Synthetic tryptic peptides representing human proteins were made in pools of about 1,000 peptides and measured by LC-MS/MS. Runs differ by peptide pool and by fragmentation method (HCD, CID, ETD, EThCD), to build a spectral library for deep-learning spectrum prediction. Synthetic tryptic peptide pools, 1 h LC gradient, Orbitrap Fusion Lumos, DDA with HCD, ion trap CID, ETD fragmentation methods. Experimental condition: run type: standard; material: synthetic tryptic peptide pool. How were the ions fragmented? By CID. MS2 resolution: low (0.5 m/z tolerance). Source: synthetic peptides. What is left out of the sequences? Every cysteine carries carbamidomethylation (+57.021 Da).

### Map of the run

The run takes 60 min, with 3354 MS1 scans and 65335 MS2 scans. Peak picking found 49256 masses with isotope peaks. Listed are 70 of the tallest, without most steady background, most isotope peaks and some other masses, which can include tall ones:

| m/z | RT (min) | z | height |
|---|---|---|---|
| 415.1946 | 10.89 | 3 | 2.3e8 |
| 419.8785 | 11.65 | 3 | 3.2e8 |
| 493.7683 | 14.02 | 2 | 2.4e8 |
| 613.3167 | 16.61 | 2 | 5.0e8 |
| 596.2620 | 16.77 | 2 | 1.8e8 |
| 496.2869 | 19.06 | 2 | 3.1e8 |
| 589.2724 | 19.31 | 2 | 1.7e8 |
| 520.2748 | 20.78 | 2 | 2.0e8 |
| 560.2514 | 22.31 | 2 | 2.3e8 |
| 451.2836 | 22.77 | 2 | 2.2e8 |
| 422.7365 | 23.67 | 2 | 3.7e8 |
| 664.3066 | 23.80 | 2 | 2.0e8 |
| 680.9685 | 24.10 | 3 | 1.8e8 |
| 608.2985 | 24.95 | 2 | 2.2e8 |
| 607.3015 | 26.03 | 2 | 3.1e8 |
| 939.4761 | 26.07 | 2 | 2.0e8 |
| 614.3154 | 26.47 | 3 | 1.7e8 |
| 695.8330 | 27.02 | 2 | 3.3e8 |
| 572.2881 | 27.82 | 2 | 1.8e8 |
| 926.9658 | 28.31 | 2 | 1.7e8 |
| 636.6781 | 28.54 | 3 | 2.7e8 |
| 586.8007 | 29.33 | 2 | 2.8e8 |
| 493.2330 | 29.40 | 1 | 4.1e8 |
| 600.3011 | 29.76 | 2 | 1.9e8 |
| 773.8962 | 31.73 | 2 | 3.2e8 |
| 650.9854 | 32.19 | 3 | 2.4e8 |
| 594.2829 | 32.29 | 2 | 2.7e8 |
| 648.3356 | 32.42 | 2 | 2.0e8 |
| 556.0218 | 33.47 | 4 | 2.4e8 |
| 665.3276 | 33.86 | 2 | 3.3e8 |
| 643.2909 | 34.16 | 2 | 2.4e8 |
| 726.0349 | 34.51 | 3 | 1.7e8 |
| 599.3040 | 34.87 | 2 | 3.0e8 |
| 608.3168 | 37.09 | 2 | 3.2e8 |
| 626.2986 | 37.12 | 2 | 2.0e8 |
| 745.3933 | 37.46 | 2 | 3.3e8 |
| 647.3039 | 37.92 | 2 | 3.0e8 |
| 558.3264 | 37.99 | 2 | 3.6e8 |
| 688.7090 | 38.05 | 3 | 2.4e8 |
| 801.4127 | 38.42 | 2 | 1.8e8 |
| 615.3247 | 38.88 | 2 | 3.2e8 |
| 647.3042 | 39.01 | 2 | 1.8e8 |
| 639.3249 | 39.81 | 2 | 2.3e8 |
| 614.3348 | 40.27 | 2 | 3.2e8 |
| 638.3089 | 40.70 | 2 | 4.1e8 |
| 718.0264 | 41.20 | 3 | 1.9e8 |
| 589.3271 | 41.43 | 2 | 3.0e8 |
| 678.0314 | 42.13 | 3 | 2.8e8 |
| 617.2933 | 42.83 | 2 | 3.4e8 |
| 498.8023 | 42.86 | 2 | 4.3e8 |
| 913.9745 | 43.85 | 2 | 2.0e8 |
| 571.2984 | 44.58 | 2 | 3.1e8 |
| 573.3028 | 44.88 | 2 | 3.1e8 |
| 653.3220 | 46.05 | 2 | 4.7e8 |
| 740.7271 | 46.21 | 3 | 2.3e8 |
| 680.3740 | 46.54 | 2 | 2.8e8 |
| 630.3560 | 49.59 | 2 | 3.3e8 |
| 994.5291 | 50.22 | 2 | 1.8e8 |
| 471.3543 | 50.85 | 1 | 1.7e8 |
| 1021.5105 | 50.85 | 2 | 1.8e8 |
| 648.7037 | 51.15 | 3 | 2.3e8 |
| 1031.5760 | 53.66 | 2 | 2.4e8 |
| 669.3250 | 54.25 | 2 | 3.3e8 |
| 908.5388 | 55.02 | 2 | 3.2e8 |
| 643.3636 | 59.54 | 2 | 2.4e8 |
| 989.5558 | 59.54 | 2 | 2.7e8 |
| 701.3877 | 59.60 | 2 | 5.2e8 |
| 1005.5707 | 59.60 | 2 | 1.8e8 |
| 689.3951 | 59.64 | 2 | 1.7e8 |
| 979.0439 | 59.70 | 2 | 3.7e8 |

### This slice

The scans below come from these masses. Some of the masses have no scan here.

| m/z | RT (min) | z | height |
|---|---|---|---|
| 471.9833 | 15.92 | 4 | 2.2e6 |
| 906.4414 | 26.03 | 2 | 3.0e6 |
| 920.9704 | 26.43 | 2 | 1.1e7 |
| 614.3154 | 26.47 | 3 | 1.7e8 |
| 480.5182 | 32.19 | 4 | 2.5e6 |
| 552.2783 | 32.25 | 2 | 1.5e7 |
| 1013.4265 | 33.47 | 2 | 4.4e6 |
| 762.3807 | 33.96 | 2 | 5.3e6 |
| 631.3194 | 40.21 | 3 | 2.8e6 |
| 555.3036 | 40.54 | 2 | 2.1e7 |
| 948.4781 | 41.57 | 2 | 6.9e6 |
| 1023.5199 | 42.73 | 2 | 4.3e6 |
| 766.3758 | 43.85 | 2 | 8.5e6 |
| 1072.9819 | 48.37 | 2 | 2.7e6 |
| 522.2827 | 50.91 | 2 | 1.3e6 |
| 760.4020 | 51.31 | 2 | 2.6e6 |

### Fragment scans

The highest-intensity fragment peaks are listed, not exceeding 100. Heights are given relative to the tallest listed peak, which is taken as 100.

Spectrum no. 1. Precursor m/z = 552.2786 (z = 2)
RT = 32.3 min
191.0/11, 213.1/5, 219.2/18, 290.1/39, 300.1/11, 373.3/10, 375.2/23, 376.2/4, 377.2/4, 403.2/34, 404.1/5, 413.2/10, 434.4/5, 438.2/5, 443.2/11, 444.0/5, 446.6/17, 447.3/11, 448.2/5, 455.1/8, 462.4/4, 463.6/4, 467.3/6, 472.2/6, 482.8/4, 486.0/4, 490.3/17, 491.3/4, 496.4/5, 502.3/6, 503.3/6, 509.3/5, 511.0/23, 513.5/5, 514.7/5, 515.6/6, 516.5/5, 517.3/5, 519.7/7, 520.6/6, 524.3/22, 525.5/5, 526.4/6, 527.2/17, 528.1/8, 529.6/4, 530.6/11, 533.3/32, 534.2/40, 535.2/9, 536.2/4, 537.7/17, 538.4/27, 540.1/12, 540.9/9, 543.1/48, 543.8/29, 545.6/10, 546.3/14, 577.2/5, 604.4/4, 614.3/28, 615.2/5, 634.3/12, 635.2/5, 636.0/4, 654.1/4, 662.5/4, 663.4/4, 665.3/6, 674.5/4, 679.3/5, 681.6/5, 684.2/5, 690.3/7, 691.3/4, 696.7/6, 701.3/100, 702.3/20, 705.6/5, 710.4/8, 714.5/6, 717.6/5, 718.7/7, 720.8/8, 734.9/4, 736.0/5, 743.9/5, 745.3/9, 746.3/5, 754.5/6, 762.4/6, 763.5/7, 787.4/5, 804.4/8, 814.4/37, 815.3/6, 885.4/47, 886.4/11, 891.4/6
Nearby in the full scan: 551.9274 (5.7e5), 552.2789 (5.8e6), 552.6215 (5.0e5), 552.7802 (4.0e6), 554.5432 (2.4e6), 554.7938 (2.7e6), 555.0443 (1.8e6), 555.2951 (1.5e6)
Interpreted peaks: 213.1 is y2 +GH, 300.1 is y3 +S, 413.2 is y4 +L, 527.2 is y5 +N, 614.3 is y6 +S, 701.3 is y7 +S, 814.4 is y8 +I, 885.4 is y9 +A, 443.2 is y9^2+, 219.2 is b2 +AF, 290.1 is b3 +A, 403.2 is b4 +I, 490.3 is b5 +S, 577.2 is b6 +S, 804.4 is b8 +NL, 891.4 is b9 +S, 787.4 is b8-17, 191.0 is a2, 375.2 is a4, 543.1 is precursor-18^2+, 404.1 is b4 13C, 491.3 is b5 13C, 528.1 is y5 13C, 615.2 is y6 13C, 702.3 is y7 13C, 815.3 is y8 13C, 886.4 is y9 13C
Putative IDs:
- AFAISSNLSGH - 99%

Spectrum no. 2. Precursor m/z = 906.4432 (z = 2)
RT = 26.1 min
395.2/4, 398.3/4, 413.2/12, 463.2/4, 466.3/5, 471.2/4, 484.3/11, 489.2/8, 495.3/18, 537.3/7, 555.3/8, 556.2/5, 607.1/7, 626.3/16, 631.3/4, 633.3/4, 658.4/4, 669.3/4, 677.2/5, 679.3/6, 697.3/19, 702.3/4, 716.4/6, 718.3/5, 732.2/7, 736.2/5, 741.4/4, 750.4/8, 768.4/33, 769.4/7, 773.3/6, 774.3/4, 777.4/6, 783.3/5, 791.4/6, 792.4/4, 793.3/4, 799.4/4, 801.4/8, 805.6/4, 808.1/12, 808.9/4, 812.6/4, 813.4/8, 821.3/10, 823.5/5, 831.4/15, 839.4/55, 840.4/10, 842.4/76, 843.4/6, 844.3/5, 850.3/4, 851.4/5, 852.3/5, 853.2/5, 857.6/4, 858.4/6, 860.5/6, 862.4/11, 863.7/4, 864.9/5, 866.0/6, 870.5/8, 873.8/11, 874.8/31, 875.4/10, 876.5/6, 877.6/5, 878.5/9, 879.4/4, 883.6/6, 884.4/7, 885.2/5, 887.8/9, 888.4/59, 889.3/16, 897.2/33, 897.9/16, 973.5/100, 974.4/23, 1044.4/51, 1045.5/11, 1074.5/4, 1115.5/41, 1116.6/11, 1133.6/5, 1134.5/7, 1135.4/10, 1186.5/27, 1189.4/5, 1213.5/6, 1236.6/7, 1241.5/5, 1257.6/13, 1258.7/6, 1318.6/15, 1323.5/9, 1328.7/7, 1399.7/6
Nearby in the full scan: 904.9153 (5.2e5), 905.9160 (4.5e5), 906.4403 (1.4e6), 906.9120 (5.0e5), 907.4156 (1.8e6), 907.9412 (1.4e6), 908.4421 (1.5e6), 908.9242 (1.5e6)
Interpreted peaks: 489.2 is y4, 716.4 is y6 +NI, 876.5 is y7 +C, 973.5 is y8 +P, 1044.4 is y9 +A, 1115.5 is y10 +A, 1186.5 is y11 +A, 1257.6 is y12 +A, 1328.7 is y13 +A, 1399.7 is y14 +A, 413.2 is b4, 484.3 is b5 +A, 555.3 is b6 +A, 626.3 is b7 +A, 697.3 is b8 +A, 768.4 is b9 +A, 839.4 is b10 +A, 1323.5 is b14, 471.2 is y4-18, 858.4 is y7-18, 395.2 is b4-18, 537.3 is b6-18, 679.3 is b8-18, 750.4 is b9-18, 821.3 is b10-18, 669.3 is a8, 897.2 is precursor-18^2+, 769.4 is b9 13C, 840.4 is b10 13C, 974.4 is y8 13C, 1045.5 is y9 13C, 1116.6 is y10 13C, 1258.7 is y12 13C
Putative IDs:
- GPEEAAAAAAPCNISVQR - 99%

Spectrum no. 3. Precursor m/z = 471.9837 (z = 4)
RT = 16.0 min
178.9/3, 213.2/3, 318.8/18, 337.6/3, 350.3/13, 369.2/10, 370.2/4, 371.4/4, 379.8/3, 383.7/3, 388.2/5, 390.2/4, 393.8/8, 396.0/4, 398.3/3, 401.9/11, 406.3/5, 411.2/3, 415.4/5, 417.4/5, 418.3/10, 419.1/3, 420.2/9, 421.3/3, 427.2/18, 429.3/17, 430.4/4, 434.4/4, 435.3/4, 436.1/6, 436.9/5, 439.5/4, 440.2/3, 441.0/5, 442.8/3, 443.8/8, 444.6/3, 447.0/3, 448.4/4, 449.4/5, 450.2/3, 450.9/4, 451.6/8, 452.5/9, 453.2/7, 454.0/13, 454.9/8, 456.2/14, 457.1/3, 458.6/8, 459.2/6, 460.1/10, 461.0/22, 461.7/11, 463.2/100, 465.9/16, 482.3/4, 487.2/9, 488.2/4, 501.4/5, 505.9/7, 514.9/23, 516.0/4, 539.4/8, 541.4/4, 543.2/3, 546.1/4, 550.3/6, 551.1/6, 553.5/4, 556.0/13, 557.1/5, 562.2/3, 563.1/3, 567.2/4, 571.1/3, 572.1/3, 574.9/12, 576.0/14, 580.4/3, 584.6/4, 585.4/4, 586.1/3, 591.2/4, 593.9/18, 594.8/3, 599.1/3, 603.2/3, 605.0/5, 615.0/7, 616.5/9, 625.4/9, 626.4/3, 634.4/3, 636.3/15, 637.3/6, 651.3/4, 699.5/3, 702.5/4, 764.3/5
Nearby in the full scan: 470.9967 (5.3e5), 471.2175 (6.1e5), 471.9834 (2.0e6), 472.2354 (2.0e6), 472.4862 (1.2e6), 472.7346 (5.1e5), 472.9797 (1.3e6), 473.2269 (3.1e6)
Interpreted peaks: 369.2 is y3 +GHR, 636.3 is y6 +PGL, 318.8 is y6^2+, 514.9 is y10^2+, 593.9 is y12^2+ +SA, 388.2 is b3 +LHH, 487.2 is b4 +V, 350.3 is b6^2+ +PD, 429.3 is b8^2+ +SA, 574.9 is b11^2+ +SGM[+15.9949], 625.4 is b12^2+ +T, 616.5 is b12-18^2+, 488.2 is b4 13C, 637.3 is y6 13C
Putative IDs:
- LHHVPDSASGM[+15.9949]TPGLGHR - 99%

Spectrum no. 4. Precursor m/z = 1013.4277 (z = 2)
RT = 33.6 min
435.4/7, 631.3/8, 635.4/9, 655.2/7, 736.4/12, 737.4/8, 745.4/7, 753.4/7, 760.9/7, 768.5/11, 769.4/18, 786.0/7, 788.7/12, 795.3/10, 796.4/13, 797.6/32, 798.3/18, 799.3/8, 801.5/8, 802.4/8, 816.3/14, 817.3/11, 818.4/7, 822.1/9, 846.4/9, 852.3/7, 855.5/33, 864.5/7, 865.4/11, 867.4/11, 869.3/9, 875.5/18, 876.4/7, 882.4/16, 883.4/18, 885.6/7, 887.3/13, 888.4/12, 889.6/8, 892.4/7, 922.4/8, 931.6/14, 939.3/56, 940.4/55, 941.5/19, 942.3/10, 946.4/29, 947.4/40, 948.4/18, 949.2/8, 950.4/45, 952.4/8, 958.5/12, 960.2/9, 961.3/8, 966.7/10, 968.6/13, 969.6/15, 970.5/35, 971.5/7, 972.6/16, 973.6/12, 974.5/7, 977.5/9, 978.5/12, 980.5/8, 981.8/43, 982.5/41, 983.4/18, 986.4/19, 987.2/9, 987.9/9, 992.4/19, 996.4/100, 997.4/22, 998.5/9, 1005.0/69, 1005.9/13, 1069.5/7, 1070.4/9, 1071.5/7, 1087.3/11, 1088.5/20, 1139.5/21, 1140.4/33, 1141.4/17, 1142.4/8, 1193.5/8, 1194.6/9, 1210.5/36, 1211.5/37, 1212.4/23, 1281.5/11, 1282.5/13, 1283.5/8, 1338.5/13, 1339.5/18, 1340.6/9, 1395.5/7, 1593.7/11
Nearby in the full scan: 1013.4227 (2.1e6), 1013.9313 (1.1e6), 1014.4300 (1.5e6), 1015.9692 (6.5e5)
Interpreted peaks: 435.4 is y3 +M[+15.9949]LR, 635.4 is y5 +AE, 795.3 is y6 +C, 882.4 is y7 +S, 939.3 is y8 +G, 1139.5 is y10 +EA, 1210.5 is y11 +A, 1281.5 is y12 +A, 1338.5 is y13 +G, 1593.7 is y16 +GPT, 797.6 is y16^2+, 745.4 is b7, 816.3 is b8 +A, 887.3 is b9 +A, 1087.3 is b11 +EA, 922.4 is y8-17, 992.4 is y9-18, 1193.5 is y11-17, 798.3 is b8-18, 869.3 is b9-18, 1069.5 is b11-18, 799.3 is b8-18 13C
Putative IDs:
- MWDGPTGAAEAGSCAEM[+15.9949]LR - 99%

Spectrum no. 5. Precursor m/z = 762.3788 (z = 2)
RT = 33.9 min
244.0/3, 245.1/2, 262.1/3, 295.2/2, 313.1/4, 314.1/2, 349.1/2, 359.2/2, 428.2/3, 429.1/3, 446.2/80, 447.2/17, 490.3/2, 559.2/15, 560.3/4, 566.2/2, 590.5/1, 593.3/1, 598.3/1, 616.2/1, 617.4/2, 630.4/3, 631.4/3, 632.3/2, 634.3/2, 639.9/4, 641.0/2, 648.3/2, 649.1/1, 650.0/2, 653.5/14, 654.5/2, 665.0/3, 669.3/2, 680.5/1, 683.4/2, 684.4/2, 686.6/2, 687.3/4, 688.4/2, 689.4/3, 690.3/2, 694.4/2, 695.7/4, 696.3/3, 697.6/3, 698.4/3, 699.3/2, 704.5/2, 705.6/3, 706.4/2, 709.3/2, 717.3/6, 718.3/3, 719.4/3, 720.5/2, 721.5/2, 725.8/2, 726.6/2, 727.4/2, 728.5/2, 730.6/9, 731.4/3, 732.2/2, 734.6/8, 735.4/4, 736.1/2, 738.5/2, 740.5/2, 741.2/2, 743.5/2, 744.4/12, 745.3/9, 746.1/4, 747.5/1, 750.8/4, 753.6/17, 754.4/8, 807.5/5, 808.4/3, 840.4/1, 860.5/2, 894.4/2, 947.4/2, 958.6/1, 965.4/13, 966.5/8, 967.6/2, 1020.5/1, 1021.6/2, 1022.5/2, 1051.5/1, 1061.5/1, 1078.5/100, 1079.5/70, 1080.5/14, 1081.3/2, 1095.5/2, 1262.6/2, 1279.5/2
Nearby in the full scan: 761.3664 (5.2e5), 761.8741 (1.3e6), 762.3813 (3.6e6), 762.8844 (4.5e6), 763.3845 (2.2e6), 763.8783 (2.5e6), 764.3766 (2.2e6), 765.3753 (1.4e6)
Interpreted peaks: 262.1 is y2 +QD, 446.2 is y4 +PS, 559.2 is y5 +I, 630.4 is y6 +A, 717.3 is y7 +S, 653.5 is y12^2+, 566.2 is b5, 807.5 is b7 +QI, 894.4 is b8 +S, 965.4 is b9 +A, 1078.5 is b10 +I, 244.0 is y2-18, 428.2 is y4-18, 753.6 is precursor-18^2+, 447.2 is y4 13C, 560.3 is y5 13C, 718.3 is y7 13C, 808.4 is b7 13C, 966.5 is b9 13C, 1079.5 is b10 13C
Putative IDs:
- SMPLHQISAIPSQD - 99%

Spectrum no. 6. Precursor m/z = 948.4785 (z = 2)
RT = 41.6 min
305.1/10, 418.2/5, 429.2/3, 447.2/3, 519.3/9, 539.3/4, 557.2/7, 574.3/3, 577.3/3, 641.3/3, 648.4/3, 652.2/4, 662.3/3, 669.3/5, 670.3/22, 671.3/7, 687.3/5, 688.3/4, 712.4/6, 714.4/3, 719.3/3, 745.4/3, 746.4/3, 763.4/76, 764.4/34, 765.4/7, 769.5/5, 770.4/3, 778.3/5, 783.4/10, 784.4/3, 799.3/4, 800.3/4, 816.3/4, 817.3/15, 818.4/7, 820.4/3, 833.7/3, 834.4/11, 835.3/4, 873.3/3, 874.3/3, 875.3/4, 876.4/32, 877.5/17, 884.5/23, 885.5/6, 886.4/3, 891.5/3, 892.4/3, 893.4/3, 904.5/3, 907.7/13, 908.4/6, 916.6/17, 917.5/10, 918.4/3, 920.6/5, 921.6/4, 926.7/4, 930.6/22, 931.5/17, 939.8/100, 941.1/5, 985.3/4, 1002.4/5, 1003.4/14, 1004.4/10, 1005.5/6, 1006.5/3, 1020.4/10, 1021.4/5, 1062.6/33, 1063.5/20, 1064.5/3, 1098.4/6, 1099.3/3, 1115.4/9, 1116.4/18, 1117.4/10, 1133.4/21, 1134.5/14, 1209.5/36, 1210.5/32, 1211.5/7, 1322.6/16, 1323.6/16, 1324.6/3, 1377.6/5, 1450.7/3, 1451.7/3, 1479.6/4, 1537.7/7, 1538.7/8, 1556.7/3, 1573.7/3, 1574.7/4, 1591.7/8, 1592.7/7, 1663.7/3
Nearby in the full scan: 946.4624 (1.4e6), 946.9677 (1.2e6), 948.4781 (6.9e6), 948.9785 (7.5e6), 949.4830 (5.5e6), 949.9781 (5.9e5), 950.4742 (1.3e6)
Interpreted peaks: 305.1 is y3 +ASK, 519.3 is y5 +TI, 763.4 is y7 +PF, 876.4 is y8 +L, 1062.6 is y10 +GE, 1209.5 is y11 +M[+15.9949], 1322.6 is y12 +I, 1450.7 is y13 +Q, 1537.7 is y14 +S, 884.5 is y16^2+ +TE, 574.3 is b5, 687.3 is b6 +I, 834.4 is b7 +M[+15.9949], 891.5 is b8 +G, 1020.4 is b9 +E, 1133.4 is b10 +L, 1377.6 is b12 +PF, 1591.7 is b14 +TI, 648.4 is y6-18, 745.4 is y7-18, 429.2 is b4-17, 557.2 is b5-17, 669.3 is b6-18, 670.3 is b6-17, 816.3 is b7-18, 817.3 is b7-17, 873.3 is b8-18, 874.3 is b8-17, 1002.4 is b9-18, 1003.4 is b9-17, 1115.4 is b10-18, 1116.4 is b10-17, 1573.7 is b14-18, 1574.7 is b14-17, 939.8 is precursor-18^2+, 671.3 is b6-17 13C, 764.4 is y7 13C, 818.4 is b7-17 13C, 835.3 is b7 13C, 877.5 is y8 13C, 1004.4 is b9-17 13C, 1021.4 is b9 13C, 1063.5 is y10 13C, 1117.4 is b10-17 13C, 1134.5 is b10 13C, 1210.5 is y11 13C, 1323.6 is y12 13C, 1451.7 is y13 13C, 1538.7 is y14 13C, 1592.7 is b14 13C
Putative IDs:
- QTESQIM[+15.9949]GELPFTIASK - 99%

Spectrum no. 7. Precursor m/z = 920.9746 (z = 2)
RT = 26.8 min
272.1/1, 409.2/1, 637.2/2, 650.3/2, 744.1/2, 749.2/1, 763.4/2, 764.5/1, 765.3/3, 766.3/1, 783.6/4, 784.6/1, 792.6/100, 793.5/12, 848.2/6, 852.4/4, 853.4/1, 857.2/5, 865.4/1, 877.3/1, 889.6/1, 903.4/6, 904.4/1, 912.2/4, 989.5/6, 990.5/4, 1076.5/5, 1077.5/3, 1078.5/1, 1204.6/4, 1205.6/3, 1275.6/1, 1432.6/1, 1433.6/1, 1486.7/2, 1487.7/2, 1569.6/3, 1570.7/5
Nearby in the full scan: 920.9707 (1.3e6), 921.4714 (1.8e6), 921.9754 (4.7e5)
Interpreted peaks: 272.1 is y2 +PR, 409.2 is y3 +H, 650.3 is y5 +QL, 763.4 is y6 +L, 989.5 is y8 +PE, 1076.5 is y9 +S, 1204.6 is y11 +GA, 1486.7 is y15, 792.6 is y16^2+ +P, 857.2 is y17^2+ +E, 637.2 is b8, 765.3 is b10 +GA, 852.4 is b11 +S, 1432.6 is b16, 1569.6 is b17 +H, 783.6 is y16-18^2+, 766.3 is b10 13C, 853.4 is b11 13C, 990.5 is y8 13C, 1077.5 is y9 13C, 1205.6 is y11 13C, 1433.6 is b16 13C, 1487.7 is y15 13C
Putative IDs:
- GAEPPGGAGASPELQLHPR - 90%

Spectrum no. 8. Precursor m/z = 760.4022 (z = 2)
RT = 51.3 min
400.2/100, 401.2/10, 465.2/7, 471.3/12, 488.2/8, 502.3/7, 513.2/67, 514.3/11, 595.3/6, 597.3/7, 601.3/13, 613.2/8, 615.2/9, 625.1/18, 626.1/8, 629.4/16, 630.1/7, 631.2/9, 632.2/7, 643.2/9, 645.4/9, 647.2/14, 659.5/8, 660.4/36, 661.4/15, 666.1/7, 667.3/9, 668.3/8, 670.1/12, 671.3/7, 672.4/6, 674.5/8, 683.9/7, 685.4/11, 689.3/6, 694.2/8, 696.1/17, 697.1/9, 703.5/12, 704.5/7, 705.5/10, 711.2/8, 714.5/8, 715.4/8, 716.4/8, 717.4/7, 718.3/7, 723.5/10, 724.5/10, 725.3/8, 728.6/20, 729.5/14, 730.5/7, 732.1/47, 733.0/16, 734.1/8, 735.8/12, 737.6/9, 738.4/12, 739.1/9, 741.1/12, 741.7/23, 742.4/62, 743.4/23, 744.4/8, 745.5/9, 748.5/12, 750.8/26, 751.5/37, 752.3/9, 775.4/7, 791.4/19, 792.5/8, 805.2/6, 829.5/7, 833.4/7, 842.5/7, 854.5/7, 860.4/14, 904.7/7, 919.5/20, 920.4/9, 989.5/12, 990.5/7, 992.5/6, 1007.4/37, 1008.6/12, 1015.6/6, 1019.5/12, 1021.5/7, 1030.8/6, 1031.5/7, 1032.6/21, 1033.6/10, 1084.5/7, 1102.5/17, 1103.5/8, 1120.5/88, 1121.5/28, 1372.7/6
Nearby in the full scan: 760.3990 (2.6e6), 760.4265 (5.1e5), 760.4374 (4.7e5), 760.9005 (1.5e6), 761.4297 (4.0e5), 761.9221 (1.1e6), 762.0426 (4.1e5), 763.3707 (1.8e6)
Interpreted peaks: 400.2 is y3 +PQR, 513.2 is y4 +L, 660.4 is y5 +F, 791.4 is y6 +M, 919.5 is y7 +Q, 1032.6 is y8 +L, 667.3 is y11^2+ +SDV, 488.2 is b5, 601.3 is b6 +L, 860.4 is b8 +QM, 1007.4 is b9 +F, 1120.5 is b10 +L, 1015.6 is y8-17, 842.5 is b8-18, 989.5 is b9-18, 1102.5 is b10-18, 751.5 is precursor-18^2+, 401.2 is y3 13C, 514.3 is y4 13C, 661.4 is y5 13C, 792.5 is y6 13C, 920.4 is y7 13C, 1008.6 is b9 13C, 1033.6 is y8 13C, 1121.5 is b10 13C
Putative IDs:
- VSSDVLQMFLPQR - 99%

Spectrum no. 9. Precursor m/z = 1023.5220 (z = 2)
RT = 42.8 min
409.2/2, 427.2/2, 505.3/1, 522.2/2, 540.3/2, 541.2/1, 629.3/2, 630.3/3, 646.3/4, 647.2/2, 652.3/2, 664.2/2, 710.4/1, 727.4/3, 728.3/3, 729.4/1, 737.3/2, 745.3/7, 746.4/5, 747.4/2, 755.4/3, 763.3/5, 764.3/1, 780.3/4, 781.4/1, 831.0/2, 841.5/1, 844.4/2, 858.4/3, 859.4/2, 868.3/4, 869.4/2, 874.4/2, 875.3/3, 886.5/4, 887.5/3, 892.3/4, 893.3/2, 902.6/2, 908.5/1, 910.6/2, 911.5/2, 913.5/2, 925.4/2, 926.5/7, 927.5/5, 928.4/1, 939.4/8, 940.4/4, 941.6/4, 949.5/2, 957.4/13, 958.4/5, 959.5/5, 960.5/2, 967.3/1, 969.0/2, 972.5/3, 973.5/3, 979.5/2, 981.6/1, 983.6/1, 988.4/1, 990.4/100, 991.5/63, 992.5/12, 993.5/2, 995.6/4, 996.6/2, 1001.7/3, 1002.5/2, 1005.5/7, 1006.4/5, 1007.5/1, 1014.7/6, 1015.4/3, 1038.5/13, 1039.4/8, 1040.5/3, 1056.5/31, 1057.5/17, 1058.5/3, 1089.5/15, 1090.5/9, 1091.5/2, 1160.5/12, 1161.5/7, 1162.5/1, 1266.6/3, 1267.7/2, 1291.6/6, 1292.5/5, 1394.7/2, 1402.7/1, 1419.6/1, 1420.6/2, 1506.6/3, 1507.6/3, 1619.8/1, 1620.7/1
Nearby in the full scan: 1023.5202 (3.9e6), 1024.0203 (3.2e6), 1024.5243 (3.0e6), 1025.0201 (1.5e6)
Interpreted peaks: 780.3 is y6, 893.3 is y7 +I, 990.4 is y8 +P, 1089.5 is y9 +V, 1160.5 is y10 +A, 1291.6 is y11 +M, 646.3 is y11^2+, 1506.6 is y13 +SQ, 427.2 is b4, 540.3 is b5 +L, 755.4 is b7 +SQ, 886.5 is b8 +M, 957.4 is b9 +A, 1056.5 is b10 +V, 1266.6 is b12 +PI, 763.3 is y6-17, 875.3 is y7-18, 972.5 is y8-18, 737.3 is b7-18, 868.3 is b8-18, 939.4 is b9-18, 1038.5 is b10-18, 727.4 is a7, 858.4 is a8, 764.3 is y6-17 13C, 781.4 is y6 13C, 887.5 is b8 13C, 958.4 is b9 13C, 991.5 is y8 13C, 1057.5 is b10 13C, 1090.5 is y9 13C, 1161.5 is y10 13C, 1267.7 is b12 13C, 1292.5 is y11 13C, 1507.6 is y13 13C
Putative IDs:
- PTIDLSQMAVPIQM[+15.9949]TQEK - 99%

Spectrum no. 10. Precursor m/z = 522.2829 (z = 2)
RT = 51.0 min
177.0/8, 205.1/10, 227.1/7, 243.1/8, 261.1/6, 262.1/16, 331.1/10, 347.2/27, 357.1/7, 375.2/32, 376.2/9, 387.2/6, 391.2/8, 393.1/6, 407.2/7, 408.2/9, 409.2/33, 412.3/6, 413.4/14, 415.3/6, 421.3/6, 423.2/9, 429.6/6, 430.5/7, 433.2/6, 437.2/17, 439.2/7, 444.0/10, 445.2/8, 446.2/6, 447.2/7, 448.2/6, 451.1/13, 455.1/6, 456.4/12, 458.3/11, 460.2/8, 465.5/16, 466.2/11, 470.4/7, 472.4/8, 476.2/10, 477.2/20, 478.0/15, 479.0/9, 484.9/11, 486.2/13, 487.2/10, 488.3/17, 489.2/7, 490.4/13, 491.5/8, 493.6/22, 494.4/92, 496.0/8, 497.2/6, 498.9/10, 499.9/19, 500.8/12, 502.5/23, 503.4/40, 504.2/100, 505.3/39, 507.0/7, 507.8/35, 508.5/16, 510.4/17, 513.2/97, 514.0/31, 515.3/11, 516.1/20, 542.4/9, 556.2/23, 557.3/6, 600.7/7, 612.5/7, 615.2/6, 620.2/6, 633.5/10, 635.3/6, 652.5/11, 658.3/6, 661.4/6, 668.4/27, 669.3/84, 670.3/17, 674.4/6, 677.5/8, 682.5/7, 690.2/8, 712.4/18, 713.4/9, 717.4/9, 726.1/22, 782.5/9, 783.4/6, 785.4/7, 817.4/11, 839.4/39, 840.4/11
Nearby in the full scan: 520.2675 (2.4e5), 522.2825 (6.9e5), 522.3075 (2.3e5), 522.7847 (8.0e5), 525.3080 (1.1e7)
Interpreted peaks: none
Putative IDs: unidentified

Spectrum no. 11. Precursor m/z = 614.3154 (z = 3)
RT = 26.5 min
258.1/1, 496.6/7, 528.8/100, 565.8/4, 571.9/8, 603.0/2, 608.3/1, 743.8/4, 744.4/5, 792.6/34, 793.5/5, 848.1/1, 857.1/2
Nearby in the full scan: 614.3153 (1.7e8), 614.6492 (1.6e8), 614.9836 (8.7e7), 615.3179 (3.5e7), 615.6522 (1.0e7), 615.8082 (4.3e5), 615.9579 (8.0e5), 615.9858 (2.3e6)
Interpreted peaks: 603.0 is y11^2+, 743.8 is y15^2+, 496.6 is y15^3+, 792.6 is y16^2+ +P, 528.8 is y16^3+, 571.9 is y17^3+ +E, 258.1 is b3 +GAE
Putative IDs:
- GAEPPGGAGASPELQLHPR - 90%

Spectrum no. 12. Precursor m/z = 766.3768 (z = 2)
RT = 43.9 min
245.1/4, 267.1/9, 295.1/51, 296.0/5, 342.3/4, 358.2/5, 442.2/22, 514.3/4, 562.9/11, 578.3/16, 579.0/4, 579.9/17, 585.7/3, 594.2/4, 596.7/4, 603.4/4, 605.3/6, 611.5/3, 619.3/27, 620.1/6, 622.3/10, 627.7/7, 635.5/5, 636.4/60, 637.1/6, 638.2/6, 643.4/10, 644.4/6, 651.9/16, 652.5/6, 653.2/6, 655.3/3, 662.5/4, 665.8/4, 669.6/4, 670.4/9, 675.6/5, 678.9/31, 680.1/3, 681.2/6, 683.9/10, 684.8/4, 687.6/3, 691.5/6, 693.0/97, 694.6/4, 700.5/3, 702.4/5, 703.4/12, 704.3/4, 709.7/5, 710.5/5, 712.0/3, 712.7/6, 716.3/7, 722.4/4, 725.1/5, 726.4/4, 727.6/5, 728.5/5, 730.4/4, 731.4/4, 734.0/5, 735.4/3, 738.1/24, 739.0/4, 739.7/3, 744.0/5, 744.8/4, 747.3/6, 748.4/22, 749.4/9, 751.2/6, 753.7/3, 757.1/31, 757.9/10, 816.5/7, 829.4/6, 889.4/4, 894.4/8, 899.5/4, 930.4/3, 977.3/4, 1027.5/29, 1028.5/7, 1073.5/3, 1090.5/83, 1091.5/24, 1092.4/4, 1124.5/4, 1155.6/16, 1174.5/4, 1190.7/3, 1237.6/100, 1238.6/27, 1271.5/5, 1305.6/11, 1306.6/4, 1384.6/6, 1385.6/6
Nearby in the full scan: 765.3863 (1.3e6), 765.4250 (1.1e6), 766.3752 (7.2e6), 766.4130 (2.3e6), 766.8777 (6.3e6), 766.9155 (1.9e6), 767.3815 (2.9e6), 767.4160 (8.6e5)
Interpreted peaks: 295.1 is y2 +FE, 442.2 is y3 +F, 638.2 is y5 +PV, 977.3 is y8 +DHS, 1091.5 is y9 +N, 1305.6 is y11 +DV, 342.3 is b3 +IID, 670.4 is b6 +VND, 894.4 is b8 +HS, 1090.5 is b10 +PV, 1237.6 is b11 +F, 619.3 is b11^2+, 1384.6 is b12 +F, 693.0 is b12^2+, 683.9 is b12-18^2+, 757.1 is precursor-18^2+, 1092.4 is y9 13C, 1238.6 is b11 13C, 1306.6 is y11 13C, 1385.6 is b12 13C
Putative IDs:
- IIDVNDHSPVFFE - 99%

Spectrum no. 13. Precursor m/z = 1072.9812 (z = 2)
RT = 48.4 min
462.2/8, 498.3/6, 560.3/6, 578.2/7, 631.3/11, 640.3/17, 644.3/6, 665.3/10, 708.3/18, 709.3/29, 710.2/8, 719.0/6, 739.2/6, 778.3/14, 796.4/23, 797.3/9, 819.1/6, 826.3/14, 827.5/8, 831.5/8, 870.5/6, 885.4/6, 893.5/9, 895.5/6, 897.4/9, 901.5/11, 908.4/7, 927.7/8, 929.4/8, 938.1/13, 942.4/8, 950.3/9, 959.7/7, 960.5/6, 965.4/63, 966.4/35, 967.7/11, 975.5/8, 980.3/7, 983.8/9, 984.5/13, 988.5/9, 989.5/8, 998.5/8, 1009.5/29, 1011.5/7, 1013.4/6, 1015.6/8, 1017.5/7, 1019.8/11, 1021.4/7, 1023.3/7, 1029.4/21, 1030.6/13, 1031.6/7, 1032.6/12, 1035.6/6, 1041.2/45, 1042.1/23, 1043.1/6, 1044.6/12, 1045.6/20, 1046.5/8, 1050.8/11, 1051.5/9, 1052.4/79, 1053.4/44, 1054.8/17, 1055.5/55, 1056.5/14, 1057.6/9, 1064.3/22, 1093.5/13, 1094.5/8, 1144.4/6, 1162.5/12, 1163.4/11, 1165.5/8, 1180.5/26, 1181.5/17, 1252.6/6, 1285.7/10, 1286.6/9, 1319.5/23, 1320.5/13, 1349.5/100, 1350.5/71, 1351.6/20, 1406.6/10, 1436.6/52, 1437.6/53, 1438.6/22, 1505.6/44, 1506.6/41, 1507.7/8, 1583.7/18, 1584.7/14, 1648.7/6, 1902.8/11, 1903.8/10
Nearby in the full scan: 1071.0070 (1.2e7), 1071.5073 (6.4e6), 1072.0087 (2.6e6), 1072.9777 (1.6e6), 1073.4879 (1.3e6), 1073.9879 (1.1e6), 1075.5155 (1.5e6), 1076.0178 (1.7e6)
Interpreted peaks: 498.3 is y4, 708.3 is y6 +PI, 965.4 is y8 +PC, 1052.4 is y9 +S, 1165.5 is y10 +L, 1252.6 is y11 +S, 1349.5 is y12 +P, 1436.6 is y13 +S, 719.0 is y13^2+, 1583.7 is y14 +F, 709.3 is b6, 796.4 is b7 +S, 980.3 is b9 +PS, 1093.5 is b10 +L, 1180.5 is b11 +S, 1437.6 is b13 +PC, 998.5 is y18-18^2+, 778.3 is b7-18, 1162.5 is b11-18, 893.5 is b8 or y16^2+, 1064.3 is precursor-18^2+, 710.2 is b6 13C, 797.3 is b7 13C, 966.4 is y8 13C, 1053.4 is y9 13C, 1094.5 is b10 13C, 1163.4 is b11-18 13C, 1181.5 is b11 13C, 1350.5 is y12 13C, 1438.6 is b13 13C, 1584.7 is y14 13C
Putative IDs:
- MDLMAFSPSLSPCPIM[+15.9949]M[+15.9949]GK - 99%

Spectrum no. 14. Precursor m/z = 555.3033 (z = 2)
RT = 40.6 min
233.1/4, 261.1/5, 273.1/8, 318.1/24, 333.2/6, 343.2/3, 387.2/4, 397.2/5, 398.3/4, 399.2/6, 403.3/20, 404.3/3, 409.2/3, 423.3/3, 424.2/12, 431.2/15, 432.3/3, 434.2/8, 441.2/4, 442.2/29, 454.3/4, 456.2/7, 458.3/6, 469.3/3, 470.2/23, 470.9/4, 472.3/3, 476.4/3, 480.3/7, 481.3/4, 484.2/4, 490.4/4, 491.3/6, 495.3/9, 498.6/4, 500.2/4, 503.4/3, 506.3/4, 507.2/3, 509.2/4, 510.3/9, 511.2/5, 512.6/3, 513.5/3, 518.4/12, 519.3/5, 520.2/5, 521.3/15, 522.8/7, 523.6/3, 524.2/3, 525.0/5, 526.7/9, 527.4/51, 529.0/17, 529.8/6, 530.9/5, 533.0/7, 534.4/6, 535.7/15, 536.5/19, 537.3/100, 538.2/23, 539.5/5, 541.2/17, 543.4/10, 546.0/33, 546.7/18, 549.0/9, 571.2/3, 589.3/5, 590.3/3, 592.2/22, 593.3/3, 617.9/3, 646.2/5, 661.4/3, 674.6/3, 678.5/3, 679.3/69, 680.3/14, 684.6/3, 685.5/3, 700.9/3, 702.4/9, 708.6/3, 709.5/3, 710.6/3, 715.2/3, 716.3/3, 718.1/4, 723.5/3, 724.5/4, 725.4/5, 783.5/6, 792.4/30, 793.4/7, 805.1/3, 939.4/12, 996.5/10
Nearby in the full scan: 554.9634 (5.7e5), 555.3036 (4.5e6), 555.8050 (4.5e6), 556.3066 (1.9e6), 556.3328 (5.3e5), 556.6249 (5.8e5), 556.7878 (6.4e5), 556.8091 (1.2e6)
Interpreted peaks: none
Putative IDs: no peptide assigned

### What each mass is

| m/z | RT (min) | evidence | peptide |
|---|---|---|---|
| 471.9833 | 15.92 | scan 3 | LHHVPDSASGM[+15.9949]TPGLGHR |
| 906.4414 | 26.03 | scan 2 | GPEEAAAAAAPCNISVQR |
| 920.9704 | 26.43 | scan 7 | GAEPPGGAGASPELQLHPR |
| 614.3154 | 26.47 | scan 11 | GAEPPGGAGASPELQLHPR |
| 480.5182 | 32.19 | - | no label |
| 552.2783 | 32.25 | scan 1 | AFAISSNLSGH |
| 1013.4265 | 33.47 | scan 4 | MWDGPTGAAEAGSCAEM[+15.9949]LR |
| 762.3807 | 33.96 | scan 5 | SMPLHQISAIPSQD |
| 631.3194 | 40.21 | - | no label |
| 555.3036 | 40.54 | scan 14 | no label |
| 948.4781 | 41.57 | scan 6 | QTESQIM[+15.9949]GELPFTIASK |
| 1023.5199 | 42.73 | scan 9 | PTIDLSQMAVPIQM[+15.9949]TQEK |
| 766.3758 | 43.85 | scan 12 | IIDVNDHSPVFFE |
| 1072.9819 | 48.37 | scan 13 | MDLMAFSPSLSPCPIM[+15.9949]M[+15.9949]GK |
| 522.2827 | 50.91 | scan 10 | no label |
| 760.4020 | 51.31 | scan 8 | VSSDVLQMFLPQR |